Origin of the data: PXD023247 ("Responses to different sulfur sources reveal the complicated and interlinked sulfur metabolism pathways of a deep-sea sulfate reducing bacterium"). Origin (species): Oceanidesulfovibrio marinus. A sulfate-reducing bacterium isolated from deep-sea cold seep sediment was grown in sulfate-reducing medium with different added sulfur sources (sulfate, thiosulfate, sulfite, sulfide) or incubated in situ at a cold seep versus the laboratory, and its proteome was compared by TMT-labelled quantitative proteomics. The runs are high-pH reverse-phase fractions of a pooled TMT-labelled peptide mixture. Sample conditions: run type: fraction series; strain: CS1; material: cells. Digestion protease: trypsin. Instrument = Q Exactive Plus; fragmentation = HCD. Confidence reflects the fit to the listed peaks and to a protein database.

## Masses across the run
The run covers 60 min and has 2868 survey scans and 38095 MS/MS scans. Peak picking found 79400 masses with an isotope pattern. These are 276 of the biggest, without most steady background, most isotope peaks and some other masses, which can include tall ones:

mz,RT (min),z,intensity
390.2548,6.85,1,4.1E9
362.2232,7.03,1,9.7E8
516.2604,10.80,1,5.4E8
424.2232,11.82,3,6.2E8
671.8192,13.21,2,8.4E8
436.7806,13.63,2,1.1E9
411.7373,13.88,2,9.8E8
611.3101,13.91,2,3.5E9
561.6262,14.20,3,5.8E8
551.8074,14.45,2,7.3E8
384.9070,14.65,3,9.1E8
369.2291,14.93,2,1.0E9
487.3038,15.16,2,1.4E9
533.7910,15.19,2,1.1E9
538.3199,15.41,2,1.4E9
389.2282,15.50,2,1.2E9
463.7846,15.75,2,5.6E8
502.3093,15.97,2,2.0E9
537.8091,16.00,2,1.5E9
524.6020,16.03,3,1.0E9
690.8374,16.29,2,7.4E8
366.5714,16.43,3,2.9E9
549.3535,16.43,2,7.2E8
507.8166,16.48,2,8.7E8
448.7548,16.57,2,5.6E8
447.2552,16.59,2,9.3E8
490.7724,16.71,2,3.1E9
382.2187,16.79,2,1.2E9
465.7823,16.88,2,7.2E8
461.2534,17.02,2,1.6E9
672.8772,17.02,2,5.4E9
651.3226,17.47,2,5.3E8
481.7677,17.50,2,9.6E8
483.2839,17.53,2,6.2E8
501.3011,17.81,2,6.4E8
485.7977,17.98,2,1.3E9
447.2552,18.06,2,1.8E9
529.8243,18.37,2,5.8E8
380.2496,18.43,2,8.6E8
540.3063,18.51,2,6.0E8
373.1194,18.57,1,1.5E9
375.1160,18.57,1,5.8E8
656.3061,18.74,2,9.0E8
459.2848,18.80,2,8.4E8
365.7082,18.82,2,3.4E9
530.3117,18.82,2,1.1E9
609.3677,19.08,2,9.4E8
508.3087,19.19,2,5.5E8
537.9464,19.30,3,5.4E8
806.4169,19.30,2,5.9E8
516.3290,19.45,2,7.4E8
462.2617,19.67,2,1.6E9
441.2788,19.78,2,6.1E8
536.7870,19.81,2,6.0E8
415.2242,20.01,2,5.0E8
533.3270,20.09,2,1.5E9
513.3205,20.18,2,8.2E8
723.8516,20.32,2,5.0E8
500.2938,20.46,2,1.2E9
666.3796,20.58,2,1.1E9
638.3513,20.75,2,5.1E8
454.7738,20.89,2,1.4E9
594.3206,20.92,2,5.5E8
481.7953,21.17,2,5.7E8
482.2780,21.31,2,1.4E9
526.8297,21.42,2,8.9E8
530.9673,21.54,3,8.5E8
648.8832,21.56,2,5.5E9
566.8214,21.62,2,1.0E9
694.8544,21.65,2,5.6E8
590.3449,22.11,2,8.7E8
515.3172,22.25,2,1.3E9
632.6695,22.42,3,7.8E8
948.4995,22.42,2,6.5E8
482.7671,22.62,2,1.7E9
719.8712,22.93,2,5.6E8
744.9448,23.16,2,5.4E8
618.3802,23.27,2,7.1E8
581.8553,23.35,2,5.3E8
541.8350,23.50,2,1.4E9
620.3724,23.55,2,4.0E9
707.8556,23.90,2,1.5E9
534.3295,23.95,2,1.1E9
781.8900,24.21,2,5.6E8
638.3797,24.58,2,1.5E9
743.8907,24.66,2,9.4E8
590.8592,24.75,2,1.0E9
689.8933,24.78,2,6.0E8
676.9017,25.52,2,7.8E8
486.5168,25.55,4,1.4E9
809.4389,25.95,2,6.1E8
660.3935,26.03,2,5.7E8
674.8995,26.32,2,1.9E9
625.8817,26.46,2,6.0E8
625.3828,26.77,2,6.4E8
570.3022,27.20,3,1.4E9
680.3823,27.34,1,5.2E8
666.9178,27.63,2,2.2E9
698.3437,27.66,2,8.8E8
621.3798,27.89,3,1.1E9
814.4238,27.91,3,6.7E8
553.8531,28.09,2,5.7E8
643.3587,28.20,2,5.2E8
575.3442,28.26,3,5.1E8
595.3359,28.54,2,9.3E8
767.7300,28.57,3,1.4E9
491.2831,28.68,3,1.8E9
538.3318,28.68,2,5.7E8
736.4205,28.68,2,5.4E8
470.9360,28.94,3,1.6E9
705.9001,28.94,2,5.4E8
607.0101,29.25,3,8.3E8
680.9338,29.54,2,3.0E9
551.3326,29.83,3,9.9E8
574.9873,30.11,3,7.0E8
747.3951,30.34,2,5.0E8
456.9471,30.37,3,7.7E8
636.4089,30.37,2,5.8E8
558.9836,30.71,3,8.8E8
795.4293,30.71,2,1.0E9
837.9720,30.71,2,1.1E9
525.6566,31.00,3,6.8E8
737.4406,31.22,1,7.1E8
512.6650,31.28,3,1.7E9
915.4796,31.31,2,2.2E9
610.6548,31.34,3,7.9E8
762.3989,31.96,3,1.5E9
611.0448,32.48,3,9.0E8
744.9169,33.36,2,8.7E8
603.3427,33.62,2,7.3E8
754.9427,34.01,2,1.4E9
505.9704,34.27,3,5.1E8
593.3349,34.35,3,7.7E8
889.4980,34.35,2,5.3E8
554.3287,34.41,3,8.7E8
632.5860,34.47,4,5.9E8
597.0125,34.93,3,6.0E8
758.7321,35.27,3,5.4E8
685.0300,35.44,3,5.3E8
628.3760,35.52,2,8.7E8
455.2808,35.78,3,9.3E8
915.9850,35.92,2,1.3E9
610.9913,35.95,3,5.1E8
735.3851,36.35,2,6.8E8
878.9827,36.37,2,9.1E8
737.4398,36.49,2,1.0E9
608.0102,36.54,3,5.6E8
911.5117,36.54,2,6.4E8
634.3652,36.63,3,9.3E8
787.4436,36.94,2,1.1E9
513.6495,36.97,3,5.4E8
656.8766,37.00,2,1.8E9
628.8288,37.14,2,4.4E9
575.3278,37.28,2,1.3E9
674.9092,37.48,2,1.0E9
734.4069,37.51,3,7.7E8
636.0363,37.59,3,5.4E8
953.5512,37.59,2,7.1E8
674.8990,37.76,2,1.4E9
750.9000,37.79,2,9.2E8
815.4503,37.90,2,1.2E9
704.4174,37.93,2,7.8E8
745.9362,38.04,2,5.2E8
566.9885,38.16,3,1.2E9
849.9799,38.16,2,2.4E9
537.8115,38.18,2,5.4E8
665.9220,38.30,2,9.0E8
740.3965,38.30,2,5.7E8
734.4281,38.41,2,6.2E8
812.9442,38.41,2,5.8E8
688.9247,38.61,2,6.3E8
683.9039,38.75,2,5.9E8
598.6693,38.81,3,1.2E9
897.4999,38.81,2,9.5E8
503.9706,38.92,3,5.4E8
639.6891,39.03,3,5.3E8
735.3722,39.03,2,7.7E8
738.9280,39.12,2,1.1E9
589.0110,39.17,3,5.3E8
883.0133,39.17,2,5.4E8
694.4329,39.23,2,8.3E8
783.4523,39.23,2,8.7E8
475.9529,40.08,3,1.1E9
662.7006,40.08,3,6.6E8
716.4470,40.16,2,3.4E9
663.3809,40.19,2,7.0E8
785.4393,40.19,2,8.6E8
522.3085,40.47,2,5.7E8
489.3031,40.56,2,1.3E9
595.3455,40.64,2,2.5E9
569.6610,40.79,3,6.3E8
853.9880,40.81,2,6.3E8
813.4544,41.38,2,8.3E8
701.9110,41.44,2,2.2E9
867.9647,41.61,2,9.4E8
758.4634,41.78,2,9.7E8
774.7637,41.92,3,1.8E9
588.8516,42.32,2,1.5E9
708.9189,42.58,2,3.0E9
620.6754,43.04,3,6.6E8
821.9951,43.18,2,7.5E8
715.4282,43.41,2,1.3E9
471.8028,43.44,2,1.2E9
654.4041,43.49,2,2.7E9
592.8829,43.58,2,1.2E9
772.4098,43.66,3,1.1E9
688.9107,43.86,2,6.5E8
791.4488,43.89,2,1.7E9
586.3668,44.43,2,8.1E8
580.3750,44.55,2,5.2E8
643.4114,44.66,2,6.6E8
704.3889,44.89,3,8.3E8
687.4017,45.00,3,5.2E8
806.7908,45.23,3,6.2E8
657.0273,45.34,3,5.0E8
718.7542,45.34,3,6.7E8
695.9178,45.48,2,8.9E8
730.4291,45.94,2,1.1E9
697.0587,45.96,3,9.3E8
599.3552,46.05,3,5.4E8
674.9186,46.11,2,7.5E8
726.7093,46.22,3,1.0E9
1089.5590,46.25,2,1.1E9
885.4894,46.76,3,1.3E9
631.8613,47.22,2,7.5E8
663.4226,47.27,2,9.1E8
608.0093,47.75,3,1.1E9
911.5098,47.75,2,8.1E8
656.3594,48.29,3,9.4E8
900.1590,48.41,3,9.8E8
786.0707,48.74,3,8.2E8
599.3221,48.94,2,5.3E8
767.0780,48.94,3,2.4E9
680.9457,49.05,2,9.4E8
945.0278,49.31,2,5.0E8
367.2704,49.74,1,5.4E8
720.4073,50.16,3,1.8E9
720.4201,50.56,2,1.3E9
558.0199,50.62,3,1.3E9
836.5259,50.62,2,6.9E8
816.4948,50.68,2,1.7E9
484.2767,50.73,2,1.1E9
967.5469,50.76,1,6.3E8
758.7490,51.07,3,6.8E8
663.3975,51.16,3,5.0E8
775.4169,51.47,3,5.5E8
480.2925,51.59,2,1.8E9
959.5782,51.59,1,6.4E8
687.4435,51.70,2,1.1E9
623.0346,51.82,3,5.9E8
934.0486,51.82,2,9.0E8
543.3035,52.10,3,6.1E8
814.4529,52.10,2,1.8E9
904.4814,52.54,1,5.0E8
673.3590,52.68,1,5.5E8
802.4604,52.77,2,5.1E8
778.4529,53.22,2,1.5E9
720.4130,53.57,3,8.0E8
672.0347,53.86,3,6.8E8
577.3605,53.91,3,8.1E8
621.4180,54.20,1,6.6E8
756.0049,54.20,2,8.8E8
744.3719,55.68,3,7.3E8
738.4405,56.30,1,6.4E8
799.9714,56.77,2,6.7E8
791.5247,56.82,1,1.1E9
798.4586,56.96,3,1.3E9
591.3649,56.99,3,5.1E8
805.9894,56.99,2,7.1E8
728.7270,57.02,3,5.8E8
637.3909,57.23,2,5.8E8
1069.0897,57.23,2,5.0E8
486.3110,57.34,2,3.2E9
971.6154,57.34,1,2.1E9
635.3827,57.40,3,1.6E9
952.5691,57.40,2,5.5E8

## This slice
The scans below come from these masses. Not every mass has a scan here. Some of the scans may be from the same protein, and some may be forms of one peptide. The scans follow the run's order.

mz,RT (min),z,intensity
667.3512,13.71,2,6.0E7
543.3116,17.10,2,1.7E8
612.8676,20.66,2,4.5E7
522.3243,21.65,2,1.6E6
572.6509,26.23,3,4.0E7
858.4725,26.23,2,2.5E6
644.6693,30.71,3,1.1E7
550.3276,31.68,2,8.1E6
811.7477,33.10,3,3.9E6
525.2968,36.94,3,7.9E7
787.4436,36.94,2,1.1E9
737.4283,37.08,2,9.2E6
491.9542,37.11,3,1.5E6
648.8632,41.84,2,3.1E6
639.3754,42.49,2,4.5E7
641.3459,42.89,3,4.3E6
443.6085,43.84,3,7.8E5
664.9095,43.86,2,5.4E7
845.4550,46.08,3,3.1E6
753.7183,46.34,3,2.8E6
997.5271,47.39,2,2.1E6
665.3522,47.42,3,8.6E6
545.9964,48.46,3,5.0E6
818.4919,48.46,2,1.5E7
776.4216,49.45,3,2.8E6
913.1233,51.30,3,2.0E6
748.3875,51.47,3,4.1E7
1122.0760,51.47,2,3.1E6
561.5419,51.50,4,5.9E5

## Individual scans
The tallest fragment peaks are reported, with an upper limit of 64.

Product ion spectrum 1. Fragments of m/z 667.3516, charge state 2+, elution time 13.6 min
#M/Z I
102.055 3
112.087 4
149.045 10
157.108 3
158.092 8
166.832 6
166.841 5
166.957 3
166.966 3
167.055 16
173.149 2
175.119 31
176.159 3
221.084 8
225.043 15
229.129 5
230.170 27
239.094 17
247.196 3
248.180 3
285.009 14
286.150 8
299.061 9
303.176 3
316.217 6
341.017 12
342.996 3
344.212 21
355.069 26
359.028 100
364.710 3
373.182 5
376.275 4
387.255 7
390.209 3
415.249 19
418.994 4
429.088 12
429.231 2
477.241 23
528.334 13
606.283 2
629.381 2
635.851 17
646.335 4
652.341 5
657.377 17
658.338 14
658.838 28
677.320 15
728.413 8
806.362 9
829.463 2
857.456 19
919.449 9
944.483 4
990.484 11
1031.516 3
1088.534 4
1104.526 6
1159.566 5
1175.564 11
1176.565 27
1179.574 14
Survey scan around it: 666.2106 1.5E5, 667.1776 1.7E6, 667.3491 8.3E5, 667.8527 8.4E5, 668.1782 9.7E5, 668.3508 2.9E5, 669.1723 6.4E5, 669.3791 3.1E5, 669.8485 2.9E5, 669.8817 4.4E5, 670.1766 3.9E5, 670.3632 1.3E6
Ion assignments: y1 (175.119), y3 (303.176), y4 (390.209), y5 (477.241), y6 (606.283), y7 (677.320), y8 (806.362), y9 (919.449), y10 (990.484), b1 (344.212), b2 (415.249), b3 (528.334), b4 (657.377), b5 (728.413), b6 (857.456), b7 (944.483), b8 (1031.516), b9 (1088.534), b10 (1159.566), y1-H2O (157.108), y1-NH3 (158.092), y2-NH3 (229.129), y3-NH3 (286.150), y4-NH3 (373.182), a1 (316.217), a2 (387.255), a4 (629.381), a6 (829.463), parent-H2O 2+ (658.338), parent-NH3 2+ (658.838), imm. E (102.055), imm. R-NH3 (112.087), whole tag (230.170)
Suggested sequence: [+229.1629]-NALEAESSGAR - confident

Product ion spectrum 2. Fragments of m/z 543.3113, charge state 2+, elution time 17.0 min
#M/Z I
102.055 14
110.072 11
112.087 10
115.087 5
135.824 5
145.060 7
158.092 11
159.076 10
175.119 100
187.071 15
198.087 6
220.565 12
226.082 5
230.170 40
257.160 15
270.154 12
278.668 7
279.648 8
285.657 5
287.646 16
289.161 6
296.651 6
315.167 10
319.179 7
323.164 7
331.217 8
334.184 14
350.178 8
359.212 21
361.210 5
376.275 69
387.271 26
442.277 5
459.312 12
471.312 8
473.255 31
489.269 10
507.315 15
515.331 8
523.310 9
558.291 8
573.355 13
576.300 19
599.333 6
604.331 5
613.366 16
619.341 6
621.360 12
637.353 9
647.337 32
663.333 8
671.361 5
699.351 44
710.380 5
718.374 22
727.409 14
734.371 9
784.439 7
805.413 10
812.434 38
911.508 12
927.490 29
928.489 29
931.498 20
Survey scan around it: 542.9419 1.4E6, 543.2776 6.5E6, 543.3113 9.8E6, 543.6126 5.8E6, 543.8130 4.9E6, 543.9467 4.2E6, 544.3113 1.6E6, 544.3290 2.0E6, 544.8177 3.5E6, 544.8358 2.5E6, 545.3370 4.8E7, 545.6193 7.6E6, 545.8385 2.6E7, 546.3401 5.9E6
Ion assignments: y1 (175.119), y3 (387.271), y5 (613.366), y6 (727.409), b1 (359.212), b2 (473.255), b4 (699.351), b5 (812.434), b6 (911.508), y1-NH3 (158.092), y2-NH3 (257.160), y6-NH3 (710.380), a1 (331.217), a5 (784.439), imm. E (102.055), imm. R-NH3 (112.087), whole tag (230.170)
Suggested sequence: [+229.1629]-ENPELVR - confident
Probable second peptide in the scan: [+229.1629]-MQSAASGENM[+15.9949]K[+229.1629] (3+, m/z 543.28): y1 (376.275), b2 (489.269), y2 (523.310), b3 (576.300), y3 (637.353), b4 (647.337), b5 (718.374)

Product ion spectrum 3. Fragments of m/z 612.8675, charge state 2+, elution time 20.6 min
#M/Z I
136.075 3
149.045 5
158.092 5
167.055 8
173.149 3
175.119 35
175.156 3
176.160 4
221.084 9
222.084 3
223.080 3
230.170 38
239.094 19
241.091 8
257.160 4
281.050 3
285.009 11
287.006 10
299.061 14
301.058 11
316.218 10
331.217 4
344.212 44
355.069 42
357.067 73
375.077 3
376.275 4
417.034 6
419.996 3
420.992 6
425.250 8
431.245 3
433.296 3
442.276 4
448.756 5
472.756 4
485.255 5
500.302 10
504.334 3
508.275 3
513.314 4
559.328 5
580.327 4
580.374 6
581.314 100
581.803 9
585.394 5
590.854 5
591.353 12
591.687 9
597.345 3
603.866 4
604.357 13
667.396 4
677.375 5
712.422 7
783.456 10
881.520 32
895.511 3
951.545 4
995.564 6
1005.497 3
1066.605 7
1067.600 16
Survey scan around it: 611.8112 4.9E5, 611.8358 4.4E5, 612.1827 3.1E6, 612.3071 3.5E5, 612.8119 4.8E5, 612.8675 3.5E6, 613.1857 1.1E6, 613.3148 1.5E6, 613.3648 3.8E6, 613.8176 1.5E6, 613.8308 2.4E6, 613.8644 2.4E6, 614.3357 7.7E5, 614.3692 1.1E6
Ion assignments: y1 (175.119), y4 (442.276), y5 (513.314), y5 2+ (257.160), y9 (881.520), b1 (344.212), b5 (712.422), b6 (783.456), b8 (951.545), y1-NH3 (158.092), y4-NH3 (425.250), a1 (316.218), parent-H2O 2+ (603.866), parent-NH3 2+ (604.357), whole tag (230.170)
Suggested sequence: [+229.1629]-NPTAVAPAVR - confident

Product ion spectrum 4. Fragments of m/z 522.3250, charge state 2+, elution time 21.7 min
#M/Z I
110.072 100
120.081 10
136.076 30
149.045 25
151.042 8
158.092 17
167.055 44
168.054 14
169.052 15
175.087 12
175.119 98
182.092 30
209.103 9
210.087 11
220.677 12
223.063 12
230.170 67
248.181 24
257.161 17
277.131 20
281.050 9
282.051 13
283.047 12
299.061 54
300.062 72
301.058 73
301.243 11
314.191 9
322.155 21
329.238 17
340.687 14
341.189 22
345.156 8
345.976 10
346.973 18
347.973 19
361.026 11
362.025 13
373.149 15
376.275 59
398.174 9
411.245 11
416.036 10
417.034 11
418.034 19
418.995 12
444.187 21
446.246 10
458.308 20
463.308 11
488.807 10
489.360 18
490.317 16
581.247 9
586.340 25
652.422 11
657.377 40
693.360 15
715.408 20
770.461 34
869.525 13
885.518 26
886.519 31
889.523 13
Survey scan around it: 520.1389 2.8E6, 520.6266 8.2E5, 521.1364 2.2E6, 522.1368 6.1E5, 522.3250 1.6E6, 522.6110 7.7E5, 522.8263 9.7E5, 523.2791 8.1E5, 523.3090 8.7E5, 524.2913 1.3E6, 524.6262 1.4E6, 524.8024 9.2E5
Ion assignments: y1 (175.119), y4 (458.308), y6 (715.408), b1 (329.238), b3 (586.340), b4 (657.377), b5 (770.461), b6 (869.525), y1-NH3 (158.092), y2-NH3 (257.161), a1 (301.243), whole tag (230.170)
Suggested sequence: [+229.1629]-VQEAIVR - confident

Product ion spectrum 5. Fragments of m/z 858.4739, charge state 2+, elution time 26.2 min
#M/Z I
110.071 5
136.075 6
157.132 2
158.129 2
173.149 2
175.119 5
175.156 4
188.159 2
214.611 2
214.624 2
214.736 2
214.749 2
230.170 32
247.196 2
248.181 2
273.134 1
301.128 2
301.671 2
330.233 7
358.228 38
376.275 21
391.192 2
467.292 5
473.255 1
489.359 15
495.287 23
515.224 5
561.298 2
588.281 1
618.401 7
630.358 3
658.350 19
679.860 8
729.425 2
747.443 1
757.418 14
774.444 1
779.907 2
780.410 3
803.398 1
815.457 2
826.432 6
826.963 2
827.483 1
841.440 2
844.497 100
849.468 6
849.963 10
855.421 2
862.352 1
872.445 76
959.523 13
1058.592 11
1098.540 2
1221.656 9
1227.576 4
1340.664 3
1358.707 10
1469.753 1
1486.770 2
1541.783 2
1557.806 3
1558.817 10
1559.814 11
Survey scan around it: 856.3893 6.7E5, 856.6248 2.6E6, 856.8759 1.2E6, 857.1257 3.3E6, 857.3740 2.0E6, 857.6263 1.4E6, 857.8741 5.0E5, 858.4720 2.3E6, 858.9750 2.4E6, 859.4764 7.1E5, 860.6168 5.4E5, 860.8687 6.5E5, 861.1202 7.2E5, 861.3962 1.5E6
Ion assignments: y1 (376.275), y2 (489.359), y3 (618.401), y4 (747.443), y5 (844.497), y6 (959.523), y7 (1058.592), y8 (1221.656), y9 (1358.707), y9 2+ (679.860), b1 (358.228), b2 (495.287), b3 (658.350), b4 (757.418), b5 (872.445), b7 (1098.540), b8 (1227.576), b9 (1340.664), b5-NH3 (855.421), a1 (330.233), a2 (467.292), a3 (630.358), a4 (729.425), parent-H2O 2+ (849.468), parent-NH3 2+ (849.963), internal-HY-CO (273.134), internal-HY (301.128), internal-HYVD (515.224), imm. H (110.071), imm. Y (136.075), whole tag (230.170)
Suggested sequence: [+229.1629]-QHYVDPEELK[+229.1629] - confident

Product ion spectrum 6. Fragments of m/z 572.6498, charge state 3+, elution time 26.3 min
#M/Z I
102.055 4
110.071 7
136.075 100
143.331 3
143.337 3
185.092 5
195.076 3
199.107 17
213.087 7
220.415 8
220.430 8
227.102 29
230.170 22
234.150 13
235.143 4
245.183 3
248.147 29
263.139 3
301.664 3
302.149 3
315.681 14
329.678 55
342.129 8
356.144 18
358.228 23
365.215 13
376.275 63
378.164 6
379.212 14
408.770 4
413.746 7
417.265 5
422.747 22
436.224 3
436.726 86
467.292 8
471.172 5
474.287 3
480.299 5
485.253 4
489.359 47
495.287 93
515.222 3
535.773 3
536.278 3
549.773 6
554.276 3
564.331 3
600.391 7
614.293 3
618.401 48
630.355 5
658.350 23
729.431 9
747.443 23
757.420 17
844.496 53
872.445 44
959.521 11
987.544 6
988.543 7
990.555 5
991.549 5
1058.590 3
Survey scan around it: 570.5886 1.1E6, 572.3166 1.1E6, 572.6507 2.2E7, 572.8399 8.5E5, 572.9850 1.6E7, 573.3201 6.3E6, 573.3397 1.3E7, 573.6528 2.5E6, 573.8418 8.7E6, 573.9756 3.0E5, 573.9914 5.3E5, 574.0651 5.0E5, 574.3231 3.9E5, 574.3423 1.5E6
Same neutral mass as scan 5, at another charge and at about the same time. Shared peaks include that scan's b5, y1, y2, y3, y4, y5, y6 and y7.
Ion assignments: y1 (376.275), y2 (489.359), y2 2+ (245.183), y3 (618.401), y4 (747.443), y5 (844.496), y5 2+ (422.747), y6 (959.521), y7 (1058.590), b1 (358.228), b2 (495.287), b2 2+ (248.147), b3 (658.350), b3 2+ (329.678), b4 (757.420), b4 2+ (379.212), b5 (872.445), b5 2+ (436.726), b6 2+ (485.253), b7 2+ (549.773), b8 2+ (614.293), y3-H2O (600.391), y4-H2O (729.431), y5-H2O 2+ (413.746), a2 (467.292), a3 (630.355), internal-DP-CO (185.092), internal-PE-CO (199.107), internal-DP (213.087), internal-PE (227.102), internal-YV-CO (235.143), internal-YV (263.139), internal-DPE (342.129), internal-PEE (356.144), internal-YVD (378.164), internal-DPEE (471.172), internal-HYVD (515.222), imm. E (102.055), imm. H (110.071), imm. Y (136.075), whole tag (230.170)
Suggested sequence: [+229.1629]-QHYVDPEELK[+229.1629] - confident

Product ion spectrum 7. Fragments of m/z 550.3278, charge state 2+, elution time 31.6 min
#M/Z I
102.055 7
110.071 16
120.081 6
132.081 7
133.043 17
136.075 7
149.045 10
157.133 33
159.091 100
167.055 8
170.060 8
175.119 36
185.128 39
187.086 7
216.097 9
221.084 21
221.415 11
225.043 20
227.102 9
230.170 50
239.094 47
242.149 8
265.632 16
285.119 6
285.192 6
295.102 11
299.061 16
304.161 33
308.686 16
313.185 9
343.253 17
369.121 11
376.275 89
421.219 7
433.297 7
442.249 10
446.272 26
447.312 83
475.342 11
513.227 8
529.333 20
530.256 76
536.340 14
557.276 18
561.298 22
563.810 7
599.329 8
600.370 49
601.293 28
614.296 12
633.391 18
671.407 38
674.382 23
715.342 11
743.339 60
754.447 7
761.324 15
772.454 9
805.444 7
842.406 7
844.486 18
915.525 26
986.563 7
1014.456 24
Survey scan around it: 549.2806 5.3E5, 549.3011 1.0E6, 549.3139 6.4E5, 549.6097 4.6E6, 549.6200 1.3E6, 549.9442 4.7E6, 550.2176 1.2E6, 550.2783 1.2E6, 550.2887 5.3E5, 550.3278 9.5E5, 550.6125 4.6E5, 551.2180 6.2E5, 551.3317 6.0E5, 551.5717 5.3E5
Ion assignments: y1 (175.119), y4 (446.272), y5 (561.298), y6 (674.382), y8 (844.486), y9 (915.525), y10 (986.563), b2 (185.128), b4 (313.185), a2 (157.133), a4 (285.192)
Suggested sequence: LAAGLIDGTIR - confident

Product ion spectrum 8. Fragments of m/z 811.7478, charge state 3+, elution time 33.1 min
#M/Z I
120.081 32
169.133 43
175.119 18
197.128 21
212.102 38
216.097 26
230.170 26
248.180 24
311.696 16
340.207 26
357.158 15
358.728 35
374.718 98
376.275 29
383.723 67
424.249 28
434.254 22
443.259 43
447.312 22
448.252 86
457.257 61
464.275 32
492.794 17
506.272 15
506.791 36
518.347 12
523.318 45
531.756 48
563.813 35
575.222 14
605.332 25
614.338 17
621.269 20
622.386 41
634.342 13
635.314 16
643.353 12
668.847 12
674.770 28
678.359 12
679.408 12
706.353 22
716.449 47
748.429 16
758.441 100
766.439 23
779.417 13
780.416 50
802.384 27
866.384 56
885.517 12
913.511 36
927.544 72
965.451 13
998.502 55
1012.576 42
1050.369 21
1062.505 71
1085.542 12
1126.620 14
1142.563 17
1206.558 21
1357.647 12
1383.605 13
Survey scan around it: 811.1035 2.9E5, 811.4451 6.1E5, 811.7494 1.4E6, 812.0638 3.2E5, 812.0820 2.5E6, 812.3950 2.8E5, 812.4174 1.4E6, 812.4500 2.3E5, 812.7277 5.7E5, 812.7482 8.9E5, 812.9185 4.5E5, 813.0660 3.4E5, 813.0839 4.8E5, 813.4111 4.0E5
Ion assignments: y1 (175.119), y4 (506.272), y5 (635.314), y6 (706.353), y7 (866.384), y8 (965.451), y9 (1062.505), y9 2+ (531.756), y11 (1206.558), b2 (424.249), b3 (523.318), b4 (622.386), b4 2+ (311.696), b5 (679.408), b5 2+ (340.207), b6 (766.439), b6 2+ (383.723), b7 (913.511), b7 2+ (457.257), b8 (1012.576), b8 2+ (506.791), b9 (1126.620), b9 2+ (563.813), b10 2+ (614.338), y7-CH4SO (802.384), y9-CH4SO (998.502), y11-CH4SO (1142.563), y13-CH4SO (1357.647), b6-H2O (748.429), b6-H2O 2+ (374.718), b7-H2O 2+ (448.252), b10-H2O 2+ (605.332), b19-H2O 2+ (1085.542), a7 (885.517), internal-PV-CO (169.133), internal-PV (197.128), internal-NT (216.097), internal-PVC[+57.0215] (357.158), imm. F (120.081), whole tag (230.170)
Suggested sequence: [+229.1629]-GHVVGSFVNTGSPVC[+57.0215]AEIM[+15.9949]AR - confident

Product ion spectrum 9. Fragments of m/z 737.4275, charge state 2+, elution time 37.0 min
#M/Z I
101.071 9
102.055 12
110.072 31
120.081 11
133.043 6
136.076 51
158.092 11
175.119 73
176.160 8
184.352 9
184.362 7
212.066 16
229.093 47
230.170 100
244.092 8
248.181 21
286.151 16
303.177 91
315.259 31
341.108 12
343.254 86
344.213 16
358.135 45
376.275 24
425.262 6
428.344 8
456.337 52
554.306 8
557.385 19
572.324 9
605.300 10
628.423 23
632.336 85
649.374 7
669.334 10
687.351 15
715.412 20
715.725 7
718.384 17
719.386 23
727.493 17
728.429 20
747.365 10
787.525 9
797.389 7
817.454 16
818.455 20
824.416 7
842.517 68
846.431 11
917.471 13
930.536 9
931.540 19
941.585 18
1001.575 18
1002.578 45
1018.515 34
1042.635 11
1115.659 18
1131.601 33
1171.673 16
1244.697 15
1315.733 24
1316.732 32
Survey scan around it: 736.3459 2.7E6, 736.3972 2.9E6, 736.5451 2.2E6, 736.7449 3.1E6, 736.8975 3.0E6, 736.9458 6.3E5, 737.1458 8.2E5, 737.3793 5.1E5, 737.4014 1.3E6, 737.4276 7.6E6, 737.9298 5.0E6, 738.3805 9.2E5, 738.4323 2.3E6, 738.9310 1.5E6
Ion assignments: y1 (175.119), y2 (303.177), y5 (632.336), y6 (747.365), y7 (846.431), y8 (917.471), y9 (1018.515), y10 (1131.601), b1 (343.254), b2 (456.337), b3 (557.385), b4 (628.423), b5 (727.493), b6 (842.517), b7 (941.585), b8 (1042.635), b9 (1171.673), y1-NH3 (158.092), y2-NH3 (286.151), a1 (315.259), a2 (428.344), imm. Q (101.071), imm. E (102.055), whole tag (230.170)
Suggested sequence: [+229.1629]-LITAVDVTEQR - confident

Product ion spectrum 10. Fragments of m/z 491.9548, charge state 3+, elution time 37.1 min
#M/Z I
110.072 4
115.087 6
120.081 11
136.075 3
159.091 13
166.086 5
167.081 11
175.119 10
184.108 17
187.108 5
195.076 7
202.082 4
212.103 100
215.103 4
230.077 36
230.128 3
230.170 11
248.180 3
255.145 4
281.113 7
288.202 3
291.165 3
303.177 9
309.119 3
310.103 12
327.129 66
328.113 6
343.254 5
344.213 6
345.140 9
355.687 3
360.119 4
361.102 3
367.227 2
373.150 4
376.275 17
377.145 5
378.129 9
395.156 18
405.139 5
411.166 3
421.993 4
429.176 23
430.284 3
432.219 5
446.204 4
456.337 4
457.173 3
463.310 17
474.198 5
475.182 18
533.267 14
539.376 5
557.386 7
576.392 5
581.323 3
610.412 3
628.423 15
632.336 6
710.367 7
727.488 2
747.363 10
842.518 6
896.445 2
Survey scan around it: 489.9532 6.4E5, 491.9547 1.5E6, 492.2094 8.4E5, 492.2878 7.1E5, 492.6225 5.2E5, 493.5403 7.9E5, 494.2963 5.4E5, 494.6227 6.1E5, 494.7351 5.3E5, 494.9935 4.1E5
The same neutral mass as scan 9, at another charge and at about the same time. Recurring here: that scan's b3, b4, b5, b6, y1, y2, y5 and y6.
Ion assignments: y1 (175.119), y2 (303.177), y3 (432.219), y4 (533.267), y5 (632.336), y6 (747.363), b1 (343.254), b2 (456.337), b3 (557.386), b4 (628.423), b5 (727.488), b6 (842.518), b3-H2O (539.376), b4-H2O (610.412), whole tag (230.170)
Suggested sequence: [+229.1629]-LITAVDVTEQR - confident

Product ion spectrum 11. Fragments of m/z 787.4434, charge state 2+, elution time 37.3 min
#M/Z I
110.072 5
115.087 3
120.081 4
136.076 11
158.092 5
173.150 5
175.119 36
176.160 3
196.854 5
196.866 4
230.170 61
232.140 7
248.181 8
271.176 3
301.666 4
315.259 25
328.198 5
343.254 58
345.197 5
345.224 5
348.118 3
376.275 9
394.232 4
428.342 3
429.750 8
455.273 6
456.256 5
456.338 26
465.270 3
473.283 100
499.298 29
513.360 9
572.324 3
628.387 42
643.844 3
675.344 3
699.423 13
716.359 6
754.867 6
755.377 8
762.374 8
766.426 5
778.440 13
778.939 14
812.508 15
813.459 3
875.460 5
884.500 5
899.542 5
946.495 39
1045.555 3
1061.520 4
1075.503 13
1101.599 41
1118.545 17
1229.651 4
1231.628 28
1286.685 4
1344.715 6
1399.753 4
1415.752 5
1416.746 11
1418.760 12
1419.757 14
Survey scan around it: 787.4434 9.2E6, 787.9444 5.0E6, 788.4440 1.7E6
Ion assignments: y1 (175.119), y3 (345.224), y4 (473.283), y6 (675.344), y7 (762.374), y8 (875.460), y9 (946.495), y10 (1061.520), y11 (1118.545), y12 (1231.628), b1 (343.254), b2 (456.338), b3 (513.360), b4 (628.387), b5 (699.423), b6 (812.508), b7 (899.542), b9 (1101.599), b10 (1229.651), b11 (1286.685), b12 (1399.753), y1-NH3 (158.092), y2-NH3 (271.176), y3-NH3 (328.198), y4-H2O (455.273), y4-NH3 (456.256), a1 (315.259), a2 (428.342), parent-H2O 2+ (778.440), whole tag (230.170), parent-H2O 2+ 13C (778.939)
Suggested sequence: [+229.1629]-ILGDAISSDQGIR - confident

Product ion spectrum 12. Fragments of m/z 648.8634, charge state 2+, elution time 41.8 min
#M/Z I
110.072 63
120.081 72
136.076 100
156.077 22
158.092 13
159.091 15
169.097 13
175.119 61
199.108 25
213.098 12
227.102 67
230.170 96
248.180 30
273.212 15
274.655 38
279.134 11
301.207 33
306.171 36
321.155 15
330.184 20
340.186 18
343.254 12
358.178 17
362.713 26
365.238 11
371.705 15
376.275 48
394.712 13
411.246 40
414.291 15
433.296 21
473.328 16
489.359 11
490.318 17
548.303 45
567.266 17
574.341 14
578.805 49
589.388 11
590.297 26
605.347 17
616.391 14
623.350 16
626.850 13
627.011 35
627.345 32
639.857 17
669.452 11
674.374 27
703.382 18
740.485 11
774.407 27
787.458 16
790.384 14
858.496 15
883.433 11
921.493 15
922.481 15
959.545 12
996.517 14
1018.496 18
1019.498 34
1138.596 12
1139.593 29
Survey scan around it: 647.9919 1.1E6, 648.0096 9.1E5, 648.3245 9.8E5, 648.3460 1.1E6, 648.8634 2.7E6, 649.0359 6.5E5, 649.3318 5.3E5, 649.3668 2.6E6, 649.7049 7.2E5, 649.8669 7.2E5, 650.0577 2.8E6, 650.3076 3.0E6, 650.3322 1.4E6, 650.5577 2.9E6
Ion assignments: y1 (175.119), y5 (623.350), y7 (883.433), y8 (996.517), b1 (301.207), b2 (414.291), b4 (674.374), b5 (787.458), b6 (858.496), b7 (959.545), y1-NH3 (158.092), y2-NH3 (321.155), a1 (273.212), parent-H2O 2+ (639.857), imm. Y (136.076), whole tag (230.170)
Suggested sequence: [+229.1629]-ALMELATYR - confident

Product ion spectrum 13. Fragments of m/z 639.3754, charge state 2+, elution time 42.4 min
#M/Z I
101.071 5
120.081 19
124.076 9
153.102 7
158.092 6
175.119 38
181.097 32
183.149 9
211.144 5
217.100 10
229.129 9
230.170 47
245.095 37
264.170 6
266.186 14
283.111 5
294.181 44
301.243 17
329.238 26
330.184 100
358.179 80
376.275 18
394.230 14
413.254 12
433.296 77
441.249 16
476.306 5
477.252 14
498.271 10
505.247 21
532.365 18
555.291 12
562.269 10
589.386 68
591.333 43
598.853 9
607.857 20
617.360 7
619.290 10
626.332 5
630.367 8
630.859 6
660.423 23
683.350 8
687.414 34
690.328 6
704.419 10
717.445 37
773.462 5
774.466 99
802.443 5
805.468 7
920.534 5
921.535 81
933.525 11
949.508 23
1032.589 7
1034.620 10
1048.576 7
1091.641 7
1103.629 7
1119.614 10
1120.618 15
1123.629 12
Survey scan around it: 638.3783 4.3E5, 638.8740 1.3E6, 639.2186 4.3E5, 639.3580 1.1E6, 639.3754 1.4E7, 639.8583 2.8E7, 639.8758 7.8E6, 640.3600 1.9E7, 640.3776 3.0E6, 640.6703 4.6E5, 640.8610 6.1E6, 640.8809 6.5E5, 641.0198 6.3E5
Ion assignments: y1 (175.119), y6 (687.414), y7 (802.443), y8 (949.508), b1 (329.238), b2 (476.306), b3 (591.333), b4 (704.419), b5 (805.468), b6 (933.525), b7 (1032.589), b8 (1103.629), y1-NH3 (158.092), y2-NH3 (229.129), a1 (301.243), parent-H2O 2+ (630.367), parent-NH3 2+ (630.859), imm. Q (101.071), imm. F (120.081), whole tag (230.170)
Suggested sequence: [+229.1629]-VFDLTQVAR - confident

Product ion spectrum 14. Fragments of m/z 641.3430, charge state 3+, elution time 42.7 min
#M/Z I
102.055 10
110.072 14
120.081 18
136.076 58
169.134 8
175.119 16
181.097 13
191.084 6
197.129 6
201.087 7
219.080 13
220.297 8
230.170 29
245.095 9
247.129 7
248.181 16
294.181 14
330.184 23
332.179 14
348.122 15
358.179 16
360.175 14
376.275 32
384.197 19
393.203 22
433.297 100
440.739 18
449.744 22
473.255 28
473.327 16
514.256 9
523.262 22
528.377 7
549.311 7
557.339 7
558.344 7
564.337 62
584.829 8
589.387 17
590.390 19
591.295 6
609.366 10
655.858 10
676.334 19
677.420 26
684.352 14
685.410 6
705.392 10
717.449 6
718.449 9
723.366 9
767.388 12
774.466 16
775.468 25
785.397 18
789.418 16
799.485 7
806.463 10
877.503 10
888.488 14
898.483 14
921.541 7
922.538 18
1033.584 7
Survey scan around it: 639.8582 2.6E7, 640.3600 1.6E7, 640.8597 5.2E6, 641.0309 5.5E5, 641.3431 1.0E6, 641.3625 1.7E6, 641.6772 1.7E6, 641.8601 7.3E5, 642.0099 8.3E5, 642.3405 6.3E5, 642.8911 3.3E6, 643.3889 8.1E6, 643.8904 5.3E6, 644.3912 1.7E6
Ion assignments: y1 (376.275), y2 (433.297), y3 (564.337), y4 (677.420), y5 (806.463), y6 (877.503), b3 (473.255), b5 (684.352), b6 (785.397), b7 (898.483), b6-H2O (767.388), internal-M[+15.9949]AE (348.122), imm. E (102.055), whole tag (230.170)
Suggested sequence: [+229.1629]-GADPNTLM[+15.9949]AEIMGK[+229.1629] - confident

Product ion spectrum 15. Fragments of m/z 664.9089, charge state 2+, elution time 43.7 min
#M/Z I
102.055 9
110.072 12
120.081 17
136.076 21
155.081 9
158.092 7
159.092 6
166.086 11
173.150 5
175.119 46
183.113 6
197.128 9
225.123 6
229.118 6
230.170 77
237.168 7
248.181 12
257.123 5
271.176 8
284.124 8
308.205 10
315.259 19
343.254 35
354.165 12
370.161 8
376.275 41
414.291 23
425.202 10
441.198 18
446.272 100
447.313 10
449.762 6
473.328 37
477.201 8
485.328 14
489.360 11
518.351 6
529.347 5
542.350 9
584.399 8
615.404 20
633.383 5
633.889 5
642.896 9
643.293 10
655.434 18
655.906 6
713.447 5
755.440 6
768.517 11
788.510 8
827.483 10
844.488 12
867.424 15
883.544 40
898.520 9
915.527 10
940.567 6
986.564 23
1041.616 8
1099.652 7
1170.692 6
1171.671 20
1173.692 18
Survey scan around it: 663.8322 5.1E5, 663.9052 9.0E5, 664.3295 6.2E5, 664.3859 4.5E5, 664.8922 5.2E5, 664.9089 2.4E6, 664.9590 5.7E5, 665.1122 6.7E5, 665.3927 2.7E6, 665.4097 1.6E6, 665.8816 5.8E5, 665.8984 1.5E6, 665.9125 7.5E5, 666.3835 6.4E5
Against scan 7, this peptide measures about 229.16 Da heavier. Shared peaks include that scan's y1, y4, y8, y9 and y10. Shifted by that mass: that scan's b2 to 414.291, b4 to 542.350.
Ion assignments: y1 (175.119), y4 (446.272), y8 (844.488), y9 (915.527), y10 (986.564), b1 (343.254), b2 (414.291), b3 (485.328), b4 (542.350), b5 (655.434), b6 (768.517), b7 (883.544), b8 (940.567), b9 (1041.616), y1-NH3 (158.092), y2-NH3 (271.176), a1 (315.259), parent-H2O 2+ (655.906), internal-ID (229.118), whole tag (230.170)
Suggested sequence: [+229.1629]-LAAGLIDGTIR - confident

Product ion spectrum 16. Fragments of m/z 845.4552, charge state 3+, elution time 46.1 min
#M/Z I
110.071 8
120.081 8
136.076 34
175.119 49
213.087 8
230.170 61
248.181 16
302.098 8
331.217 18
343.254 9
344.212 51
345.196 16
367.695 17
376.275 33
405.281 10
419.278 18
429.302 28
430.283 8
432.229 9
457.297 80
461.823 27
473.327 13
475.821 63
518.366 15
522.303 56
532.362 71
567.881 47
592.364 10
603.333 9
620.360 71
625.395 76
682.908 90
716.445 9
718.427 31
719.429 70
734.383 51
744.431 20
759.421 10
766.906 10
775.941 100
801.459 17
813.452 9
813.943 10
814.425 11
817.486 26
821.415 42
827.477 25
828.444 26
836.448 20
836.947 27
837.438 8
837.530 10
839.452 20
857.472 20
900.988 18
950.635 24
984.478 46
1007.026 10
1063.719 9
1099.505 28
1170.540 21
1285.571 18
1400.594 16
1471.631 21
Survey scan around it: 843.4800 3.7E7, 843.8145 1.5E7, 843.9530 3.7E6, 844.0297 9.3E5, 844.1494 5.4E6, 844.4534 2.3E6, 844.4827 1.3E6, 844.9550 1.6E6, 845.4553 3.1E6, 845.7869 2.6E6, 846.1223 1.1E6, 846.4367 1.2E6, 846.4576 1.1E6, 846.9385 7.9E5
Ion assignments: y1 (175.119), y4 (522.303), y6 (734.383), y6 2+ (367.695), y7 (821.415), y8 (984.478), y9 (1099.505), y10 (1170.540), y11 (1285.571), y12 (1400.594), y13 (1471.631), b1 (343.254), b6 2+ (419.278), b7 (950.635), b7 2+ (475.821), b8 (1063.719), b8 2+ (532.362), b9 2+ (567.881), b10 2+ (625.395), b11 2+ (682.908), b12 2+ (718.427), b13 2+ (775.941), b14 2+ (857.472), b15 2+ (900.988), b17 2+ (1007.026), parent-H2O 3+ (839.452), internal-PD (213.087), internal-ADD (302.098), imm. Y (136.076), whole tag (230.170)
Suggested sequence: [+229.1629]-LRPGALIIADDADYSPDYLAR - confident

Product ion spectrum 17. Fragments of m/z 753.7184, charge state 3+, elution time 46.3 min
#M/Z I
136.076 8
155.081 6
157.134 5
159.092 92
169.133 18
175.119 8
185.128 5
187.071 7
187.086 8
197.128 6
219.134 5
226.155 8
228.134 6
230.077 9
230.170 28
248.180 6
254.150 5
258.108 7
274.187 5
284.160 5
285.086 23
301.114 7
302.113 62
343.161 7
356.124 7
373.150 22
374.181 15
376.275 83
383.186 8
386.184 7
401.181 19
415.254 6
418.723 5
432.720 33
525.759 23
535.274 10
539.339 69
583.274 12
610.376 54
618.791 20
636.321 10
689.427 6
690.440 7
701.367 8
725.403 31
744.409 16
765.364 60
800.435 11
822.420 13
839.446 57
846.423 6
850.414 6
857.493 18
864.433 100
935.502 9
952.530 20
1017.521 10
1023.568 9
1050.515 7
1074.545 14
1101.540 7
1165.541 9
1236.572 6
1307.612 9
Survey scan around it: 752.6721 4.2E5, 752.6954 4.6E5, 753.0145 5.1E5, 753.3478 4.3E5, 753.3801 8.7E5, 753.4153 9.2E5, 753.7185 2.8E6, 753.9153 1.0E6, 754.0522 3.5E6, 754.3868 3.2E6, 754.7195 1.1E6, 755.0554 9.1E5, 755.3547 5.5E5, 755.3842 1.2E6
Ion assignments: y1 (376.275), y2 (539.339), y3 (610.376), y4 (725.403), y5 (839.446), y6 (952.530), y7 (1023.568), b3 (535.274), b4 (636.321), b5 (765.364), b6 (864.433), b7 (1050.515), b8 (1165.541), b9 (1236.572), b10 (1307.612), y5-NH3 (822.420), y6-NH3 (935.502), b5-CH4SO (701.367), b6-CH4SO (800.435), b6-H2O (846.423), b8-CH4SO (1101.540), internal-AL-CO (157.134), internal-AL (185.128), internal-DA (187.071), internal-LN (228.134), internal-ND (230.077), internal-DAA (258.108), internal-NDA (301.114), internal-WD (302.113), internal-LND (343.161), internal-WDA (373.150), internal-VWD (401.181), imm. Y (136.076), imm. W (159.092), whole tag (230.170)
Suggested sequence: [+229.1629]-M[+15.9949]SATEVWDAALNDAYK[+229.1629] - confident

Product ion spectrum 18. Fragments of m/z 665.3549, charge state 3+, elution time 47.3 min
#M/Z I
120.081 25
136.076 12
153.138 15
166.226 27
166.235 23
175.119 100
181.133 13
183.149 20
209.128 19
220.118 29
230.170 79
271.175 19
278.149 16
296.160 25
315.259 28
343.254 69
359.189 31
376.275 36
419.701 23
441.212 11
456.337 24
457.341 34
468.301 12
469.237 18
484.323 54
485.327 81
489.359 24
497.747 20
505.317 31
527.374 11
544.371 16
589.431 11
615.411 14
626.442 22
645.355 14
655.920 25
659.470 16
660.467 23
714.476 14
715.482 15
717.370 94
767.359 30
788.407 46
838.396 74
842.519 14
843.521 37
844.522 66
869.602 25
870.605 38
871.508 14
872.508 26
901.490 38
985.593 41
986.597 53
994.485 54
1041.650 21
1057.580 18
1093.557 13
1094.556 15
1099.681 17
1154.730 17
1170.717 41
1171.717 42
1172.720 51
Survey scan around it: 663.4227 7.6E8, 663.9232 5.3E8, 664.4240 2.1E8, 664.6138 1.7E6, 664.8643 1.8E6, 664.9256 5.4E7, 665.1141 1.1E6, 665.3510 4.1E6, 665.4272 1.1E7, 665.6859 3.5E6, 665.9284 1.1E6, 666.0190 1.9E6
Ion assignments: y1 (175.119), y6 (717.370), y6 2+ (359.189), y7 (788.407), y8 (901.490), y10 (1057.580), b5 (767.359), b6 (838.396), b8 (994.485), b9 (1093.557), imm. Y (136.076), whole tag (230.170), b9 13C (1094.556)
Suggested sequence: [+229.1629]-YMDAGAVGVIAPMVNTR - confident

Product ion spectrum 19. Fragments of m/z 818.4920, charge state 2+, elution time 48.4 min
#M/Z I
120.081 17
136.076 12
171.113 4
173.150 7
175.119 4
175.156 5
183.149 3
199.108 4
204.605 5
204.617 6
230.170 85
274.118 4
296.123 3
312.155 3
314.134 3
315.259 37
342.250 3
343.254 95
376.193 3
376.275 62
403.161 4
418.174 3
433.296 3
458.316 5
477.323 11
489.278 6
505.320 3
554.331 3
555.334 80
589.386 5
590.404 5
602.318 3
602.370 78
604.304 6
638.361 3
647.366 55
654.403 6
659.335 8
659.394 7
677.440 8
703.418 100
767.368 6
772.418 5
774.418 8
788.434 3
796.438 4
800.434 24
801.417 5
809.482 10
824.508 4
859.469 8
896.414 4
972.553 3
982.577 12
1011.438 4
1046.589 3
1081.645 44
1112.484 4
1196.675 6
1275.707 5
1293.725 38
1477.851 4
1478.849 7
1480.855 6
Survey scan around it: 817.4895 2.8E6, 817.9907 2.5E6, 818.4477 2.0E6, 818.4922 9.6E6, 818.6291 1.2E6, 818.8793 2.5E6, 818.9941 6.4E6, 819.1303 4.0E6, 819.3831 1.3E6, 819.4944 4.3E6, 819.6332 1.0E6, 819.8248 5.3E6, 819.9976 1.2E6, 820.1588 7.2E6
Ion assignments: y1 (376.275), y2 (477.323), y3 (590.404), y4 (677.440), y5 (824.508), y7 (982.577), y8 (1081.645), y9 (1196.675), y10 (1293.725), y10 2+ (647.366), b1 (343.254), b3 (555.334), b4 (654.403), y10-H2O (1275.707), y10-H2O 2+ (638.361), a1 (315.259), parent-H2O 2+ (809.482), internal-PN[+0.9840]V (312.155), imm. F (120.081), whole tag (230.170)
Suggested sequence: [+229.1629]-LPN[+0.9840]VGTFSLTK[+229.1629] - confident

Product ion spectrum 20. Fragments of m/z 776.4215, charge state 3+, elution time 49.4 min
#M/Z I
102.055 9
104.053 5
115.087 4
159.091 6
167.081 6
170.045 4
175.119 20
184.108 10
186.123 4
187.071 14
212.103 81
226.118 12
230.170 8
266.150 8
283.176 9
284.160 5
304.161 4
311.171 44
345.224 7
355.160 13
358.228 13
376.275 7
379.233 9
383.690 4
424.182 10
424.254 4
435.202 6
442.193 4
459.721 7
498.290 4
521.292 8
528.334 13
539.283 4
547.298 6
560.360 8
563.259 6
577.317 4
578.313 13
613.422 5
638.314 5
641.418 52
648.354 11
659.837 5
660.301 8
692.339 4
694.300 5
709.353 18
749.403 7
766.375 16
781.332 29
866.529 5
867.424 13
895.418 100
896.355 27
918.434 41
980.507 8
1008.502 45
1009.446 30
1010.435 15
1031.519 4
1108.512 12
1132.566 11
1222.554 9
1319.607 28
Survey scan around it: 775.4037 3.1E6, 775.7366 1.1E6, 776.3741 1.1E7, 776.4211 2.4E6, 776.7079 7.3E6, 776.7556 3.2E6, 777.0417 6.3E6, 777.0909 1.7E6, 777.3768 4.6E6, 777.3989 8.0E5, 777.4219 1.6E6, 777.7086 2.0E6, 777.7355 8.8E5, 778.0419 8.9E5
Ion assignments: y1 (175.119), y3 (345.224), y6 (692.339), y8 (918.434), y8 2+ (459.721), y9 (1031.519), y10 (1132.566), b3 (528.334), b4 (641.418), b6 (866.529), a4 (613.422), imm. E (102.055), imm. M (104.053), whole tag (230.170)
Suggested sequence: [+229.1629]-AINIPQESITIPETMDAVR - confident

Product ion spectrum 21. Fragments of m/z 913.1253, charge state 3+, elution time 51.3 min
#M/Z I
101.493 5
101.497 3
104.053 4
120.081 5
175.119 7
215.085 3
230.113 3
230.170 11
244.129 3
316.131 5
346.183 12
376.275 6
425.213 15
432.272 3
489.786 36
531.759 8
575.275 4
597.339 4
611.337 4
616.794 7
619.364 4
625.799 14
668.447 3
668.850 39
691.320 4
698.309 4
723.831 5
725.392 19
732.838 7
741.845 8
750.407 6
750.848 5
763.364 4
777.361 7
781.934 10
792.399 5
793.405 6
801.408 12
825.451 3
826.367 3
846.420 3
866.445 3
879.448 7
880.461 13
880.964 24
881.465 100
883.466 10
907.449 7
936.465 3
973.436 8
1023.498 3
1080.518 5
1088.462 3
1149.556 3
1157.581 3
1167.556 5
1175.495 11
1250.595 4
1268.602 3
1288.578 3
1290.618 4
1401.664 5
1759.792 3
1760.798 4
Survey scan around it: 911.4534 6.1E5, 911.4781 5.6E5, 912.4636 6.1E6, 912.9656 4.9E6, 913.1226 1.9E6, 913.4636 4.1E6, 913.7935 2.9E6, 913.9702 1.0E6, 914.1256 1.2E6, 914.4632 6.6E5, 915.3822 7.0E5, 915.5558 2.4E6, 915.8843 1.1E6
Ion assignments: y1 (175.119), y3 (425.213), y6 (698.309), y7 (826.367), y8 (973.436), y9 (1088.462), y10 (1175.495), y11 (1288.578), y12 (1401.664), y15 (1759.792), b3 2+ (432.272), b4 2+ (489.786), b6 2+ (611.337), b7 2+ (668.850), b8 2+ (725.392), b9 2+ (781.934), b10 2+ (825.451), parent-NH3 3+ (907.449), imm. F (120.081), whole tag (230.170), y15 13C (1760.798)
Suggested sequence: [+229.1629]-FK[+229.1629]EDGWDLISDFQTGDSYR - confident

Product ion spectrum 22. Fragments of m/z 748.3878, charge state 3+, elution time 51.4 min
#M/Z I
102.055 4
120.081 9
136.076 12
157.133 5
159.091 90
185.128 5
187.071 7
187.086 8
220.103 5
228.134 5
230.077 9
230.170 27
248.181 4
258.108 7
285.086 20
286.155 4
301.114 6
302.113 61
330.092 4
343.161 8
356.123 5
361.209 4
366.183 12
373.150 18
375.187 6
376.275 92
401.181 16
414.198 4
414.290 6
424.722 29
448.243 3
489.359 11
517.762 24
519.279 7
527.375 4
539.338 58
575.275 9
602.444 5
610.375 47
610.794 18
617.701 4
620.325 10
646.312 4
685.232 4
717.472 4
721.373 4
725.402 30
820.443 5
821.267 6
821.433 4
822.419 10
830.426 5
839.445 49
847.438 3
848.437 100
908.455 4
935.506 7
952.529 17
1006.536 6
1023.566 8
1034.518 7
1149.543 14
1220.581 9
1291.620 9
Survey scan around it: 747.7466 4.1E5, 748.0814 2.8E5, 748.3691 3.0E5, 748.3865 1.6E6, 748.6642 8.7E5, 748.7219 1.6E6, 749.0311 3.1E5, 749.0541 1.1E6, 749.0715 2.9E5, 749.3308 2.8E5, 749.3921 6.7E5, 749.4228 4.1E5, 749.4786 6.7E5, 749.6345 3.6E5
Compared with scan 17, the neutral mass is about 15.99 Da lighter. The peaks in common include that scan's y1, y2, y3, y4, y5, y6 and y7. Shifted by that mass: that scan's b3 to 519.279, b4 to 620.325, b6 to 848.437, b7 to 1034.518, b8 to 1149.543.
Ion assignments: y1 (376.275), y2 (539.338), y3 (610.375), y4 (725.402), y5 (839.445), y6 (952.529), y7 (1023.566), b1 (361.209), b2 (448.243), b3 (519.279), b4 (620.325), b6 (848.437), b7 (1034.518), b8 (1149.543), b9 (1220.581), b10 (1291.620), y5-H2O (821.433), y5-NH3 (822.419), y6-NH3 (935.506), y7-NH3 (1006.536), b6-H2O (830.426), a6 (820.443), internal-AL-CO (157.133), internal-AL (185.128), internal-DA (187.071), internal-LN (228.134), internal-ND (230.077), internal-DAA (258.108), internal-VW (286.155), internal-NDA (301.114), internal-WD (302.113), internal-LND (343.161), internal-WDA (373.150), internal-VWD (401.181), internal-ALND (414.198), imm. E (102.055), imm. Y (136.076), imm. W (159.091), whole tag (230.170)
Suggested sequence: [+229.1629]-MSATEVWDAALNDAYK[+229.1629] - confident

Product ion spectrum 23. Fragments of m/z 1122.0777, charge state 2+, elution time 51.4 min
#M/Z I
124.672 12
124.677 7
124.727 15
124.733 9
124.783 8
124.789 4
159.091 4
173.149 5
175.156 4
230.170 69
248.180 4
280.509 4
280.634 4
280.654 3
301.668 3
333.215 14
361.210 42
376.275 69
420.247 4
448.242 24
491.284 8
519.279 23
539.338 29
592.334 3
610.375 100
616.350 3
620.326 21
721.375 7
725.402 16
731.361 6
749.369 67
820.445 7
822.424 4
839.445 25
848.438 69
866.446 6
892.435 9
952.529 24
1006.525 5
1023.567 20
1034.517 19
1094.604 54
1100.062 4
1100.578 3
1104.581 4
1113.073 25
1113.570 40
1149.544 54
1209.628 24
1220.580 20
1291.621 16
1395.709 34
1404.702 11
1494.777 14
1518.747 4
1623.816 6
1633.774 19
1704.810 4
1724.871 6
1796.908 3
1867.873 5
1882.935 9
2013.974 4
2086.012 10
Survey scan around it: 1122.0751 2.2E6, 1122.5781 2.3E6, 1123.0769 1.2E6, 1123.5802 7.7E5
The same neutral mass as scan 22, at another charge and at about the same time. The peaks in common include scan 22's b10, y1, y2, y3, y4, y5, y6 and y7.
Ion assignments: y1 (376.275), y2 (539.338), y3 (610.375), y4 (725.402), y5 (839.445), y6 (952.529), y7 (1023.567), y8 (1094.604), y9 (1209.628), y10 (1395.709), y11 (1494.777), y12 (1623.816), y13 (1724.871), y15 (1882.935), b1 (361.210), b2 (448.242), b3 (519.279), b4 (620.326), b5 (749.369), b6 (848.438), b7 (1034.517), b8 (1149.544), b9 (1220.580), b10 (1291.621), b11 (1404.702), b12 (1518.747), b13 (1633.774), b14 (1704.810), b15 (1867.873), y5-NH3 (822.424), b5-H2O (731.361), a1 (333.215), a2 (420.247), a3 (491.284), a4 (592.334), a5 (721.375), a6 (820.445), a7 (1006.525), parent-H2O 2+ (1113.073), parent-NH3 2+ (1113.570), imm. W (159.091), whole tag (230.170)
Suggested sequence: [+229.1629]-MSATEVWDAALNDAYK[+229.1629] - confident

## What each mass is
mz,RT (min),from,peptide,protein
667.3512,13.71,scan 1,[+229.1629]-NALEAESSGAR,histidine kinase (A0ABX6NH16)
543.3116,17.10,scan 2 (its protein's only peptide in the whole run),[+229.1629]-ENPELVR,C_GCAxxG_C_C family protein (A0A6P1ZJP5) (rests on one peptide)
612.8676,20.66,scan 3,[+229.1629]-NPTAVAPAVR,histidine kinase (A0ABX6NH16)
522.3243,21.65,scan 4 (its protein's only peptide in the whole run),[+229.1629]-VQEAIVR,FAD-binding protein (A0ABX6NGV0) (rests on one peptide)
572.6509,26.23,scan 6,[+229.1629]-QHYVDPEELK[+229.1629],Thiamine pyrophosphate-dependent dehydrogenase E1 component subunit alpha (A0ABX6NJI5)
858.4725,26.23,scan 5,[+229.1629]-QHYVDPEELK[+229.1629],Thiamine pyrophosphate-dependent dehydrogenase E1 component subunit alpha (A0ABX6NJI5)
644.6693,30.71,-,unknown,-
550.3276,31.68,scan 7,LAAGLIDGTIR,DUF1311 domain-containing protein (A0ABX6NJU2)
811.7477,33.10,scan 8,[+229.1629]-GHVVGSFVNTGSPVC[+57.0215]AEIM[+15.9949]AR,"2,4-dihydroxyhept-2-ene-1,7-dioic acid aldolase (A0ABX6NEP1)"
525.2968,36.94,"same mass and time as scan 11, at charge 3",[+229.1629]-ILGDAISSDQGIR,HU family DNA-binding protein (A0A6P1ZEN4)
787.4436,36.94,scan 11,[+229.1629]-ILGDAISSDQGIR,HU family DNA-binding protein (A0A6P1ZEN4)
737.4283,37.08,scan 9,[+229.1629]-LITAVDVTEQR,histidine kinase (A0ABX6NH16)
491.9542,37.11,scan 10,[+229.1629]-LITAVDVTEQR,histidine kinase (A0ABX6NH16)
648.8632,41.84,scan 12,[+229.1629]-ALMELATYR,Thiamine pyrophosphate-dependent dehydrogenase E1 component subunit alpha (A0ABX6NJI5)
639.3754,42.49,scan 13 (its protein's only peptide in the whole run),[+229.1629]-VFDLTQVAR,Anti-sigma factor antagonist (A0A6P1ZKL4) (rests on one peptide)
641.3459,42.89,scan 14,[+229.1629]-GADPNTLM[+15.9949]AEIMGK[+229.1629],Thiamine pyrophosphate-dependent dehydrogenase E1 component subunit alpha (A0ABX6NJI5)
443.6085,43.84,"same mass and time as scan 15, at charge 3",[+229.1629]-LAAGLIDGTIR,DUF1311 domain-containing protein (A0ABX6NJU2)
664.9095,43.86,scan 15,[+229.1629]-LAAGLIDGTIR,DUF1311 domain-containing protein (A0ABX6NJU2)
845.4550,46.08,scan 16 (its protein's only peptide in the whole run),[+229.1629]-LRPGALIIADDADYSPDYLAR,O-methyltransferase (A0ABX6NBY0) (rests on one peptide)
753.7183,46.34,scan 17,[+229.1629]-M[+15.9949]SATEVWDAALNDAYK[+229.1629],DUF1311 domain-containing protein (A0ABX6NJU2)
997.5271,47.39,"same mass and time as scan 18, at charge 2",[+229.1629]-YMDAGAVGVIAPMVNTR,"2,4-dihydroxyhept-2-ene-1,7-dioic acid aldolase (A0ABX6NEP1)"
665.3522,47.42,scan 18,[+229.1629]-YMDAGAVGVIAPMVNTR,"2,4-dihydroxyhept-2-ene-1,7-dioic acid aldolase (A0ABX6NEP1)"
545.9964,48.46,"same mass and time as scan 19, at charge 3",[+229.1629]-LPN[+0.9840]VGTFSLTK[+229.1629],HU family DNA-binding protein (A0A6P1ZEN4)
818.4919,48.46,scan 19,[+229.1629]-LPN[+0.9840]VGTFSLTK[+229.1629],HU family DNA-binding protein (A0A6P1ZEN4)
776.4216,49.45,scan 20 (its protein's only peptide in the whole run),[+229.1629]-AINIPQESITIPETMDAVR,Type II glyceraldehyde-3-phosphate dehydrogenase (A0A6P1ZL63) (rests on one peptide)
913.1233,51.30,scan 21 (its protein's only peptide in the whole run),[+229.1629]-FK[+229.1629]EDGWDLISDFQTGDSYR,Uncharacterized protein (A0ABX6NBS2) (rests on one peptide)
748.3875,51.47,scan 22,[+229.1629]-MSATEVWDAALNDAYK[+229.1629],DUF1311 domain-containing protein (A0ABX6NJU2)
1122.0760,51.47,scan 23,[+229.1629]-MSATEVWDAALNDAYK[+229.1629],DUF1311 domain-containing protein (A0ABX6NJU2)
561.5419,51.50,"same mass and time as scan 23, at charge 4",[+229.1629]-MSATEVWDAALNDAYK[+229.1629],DUF1311 domain-containing protein (A0ABX6NJU2)

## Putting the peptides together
- Scans 1, 3, 9 and 10: 3 peptides of histidine kinase (E8L03_13660, A0ABX6NH16). These scans cover residues 122-132, 266-276 and 294-303 of its 355 residues.
- Scans 5, 6, 12 and 14: 3 peptides of Thiamine pyrophosphate-dependent dehydrogenase E1 component subunit alpha (E8L03_18790, A0ABX6NJI5). These scans cover residues 77-90, 233-241 and 251-260 of its 327 residues.
- Scans 7, 15, 17, 22 and 23: 2 peptides of DUF1311 domain-containing protein (E8L03_16810, A0ABX6NJU2). These scans cover residues 71-86 and 117-127 of its 157 residues.
- Scans 8 and 18: 2 peptides of 2,4-dihydroxyhept-2-ene-1,7-dioic acid aldolase (E8L03_09000, A0ABX6NEP1). These scans cover residues 96-116 and 167-183 of its 344 residues.
- Scans 11 and 19: 2 peptides of HU family DNA-binding protein (DQK91_13840, A0A6P1ZEN4). These scans cover residues 35-58 of its 95 residues.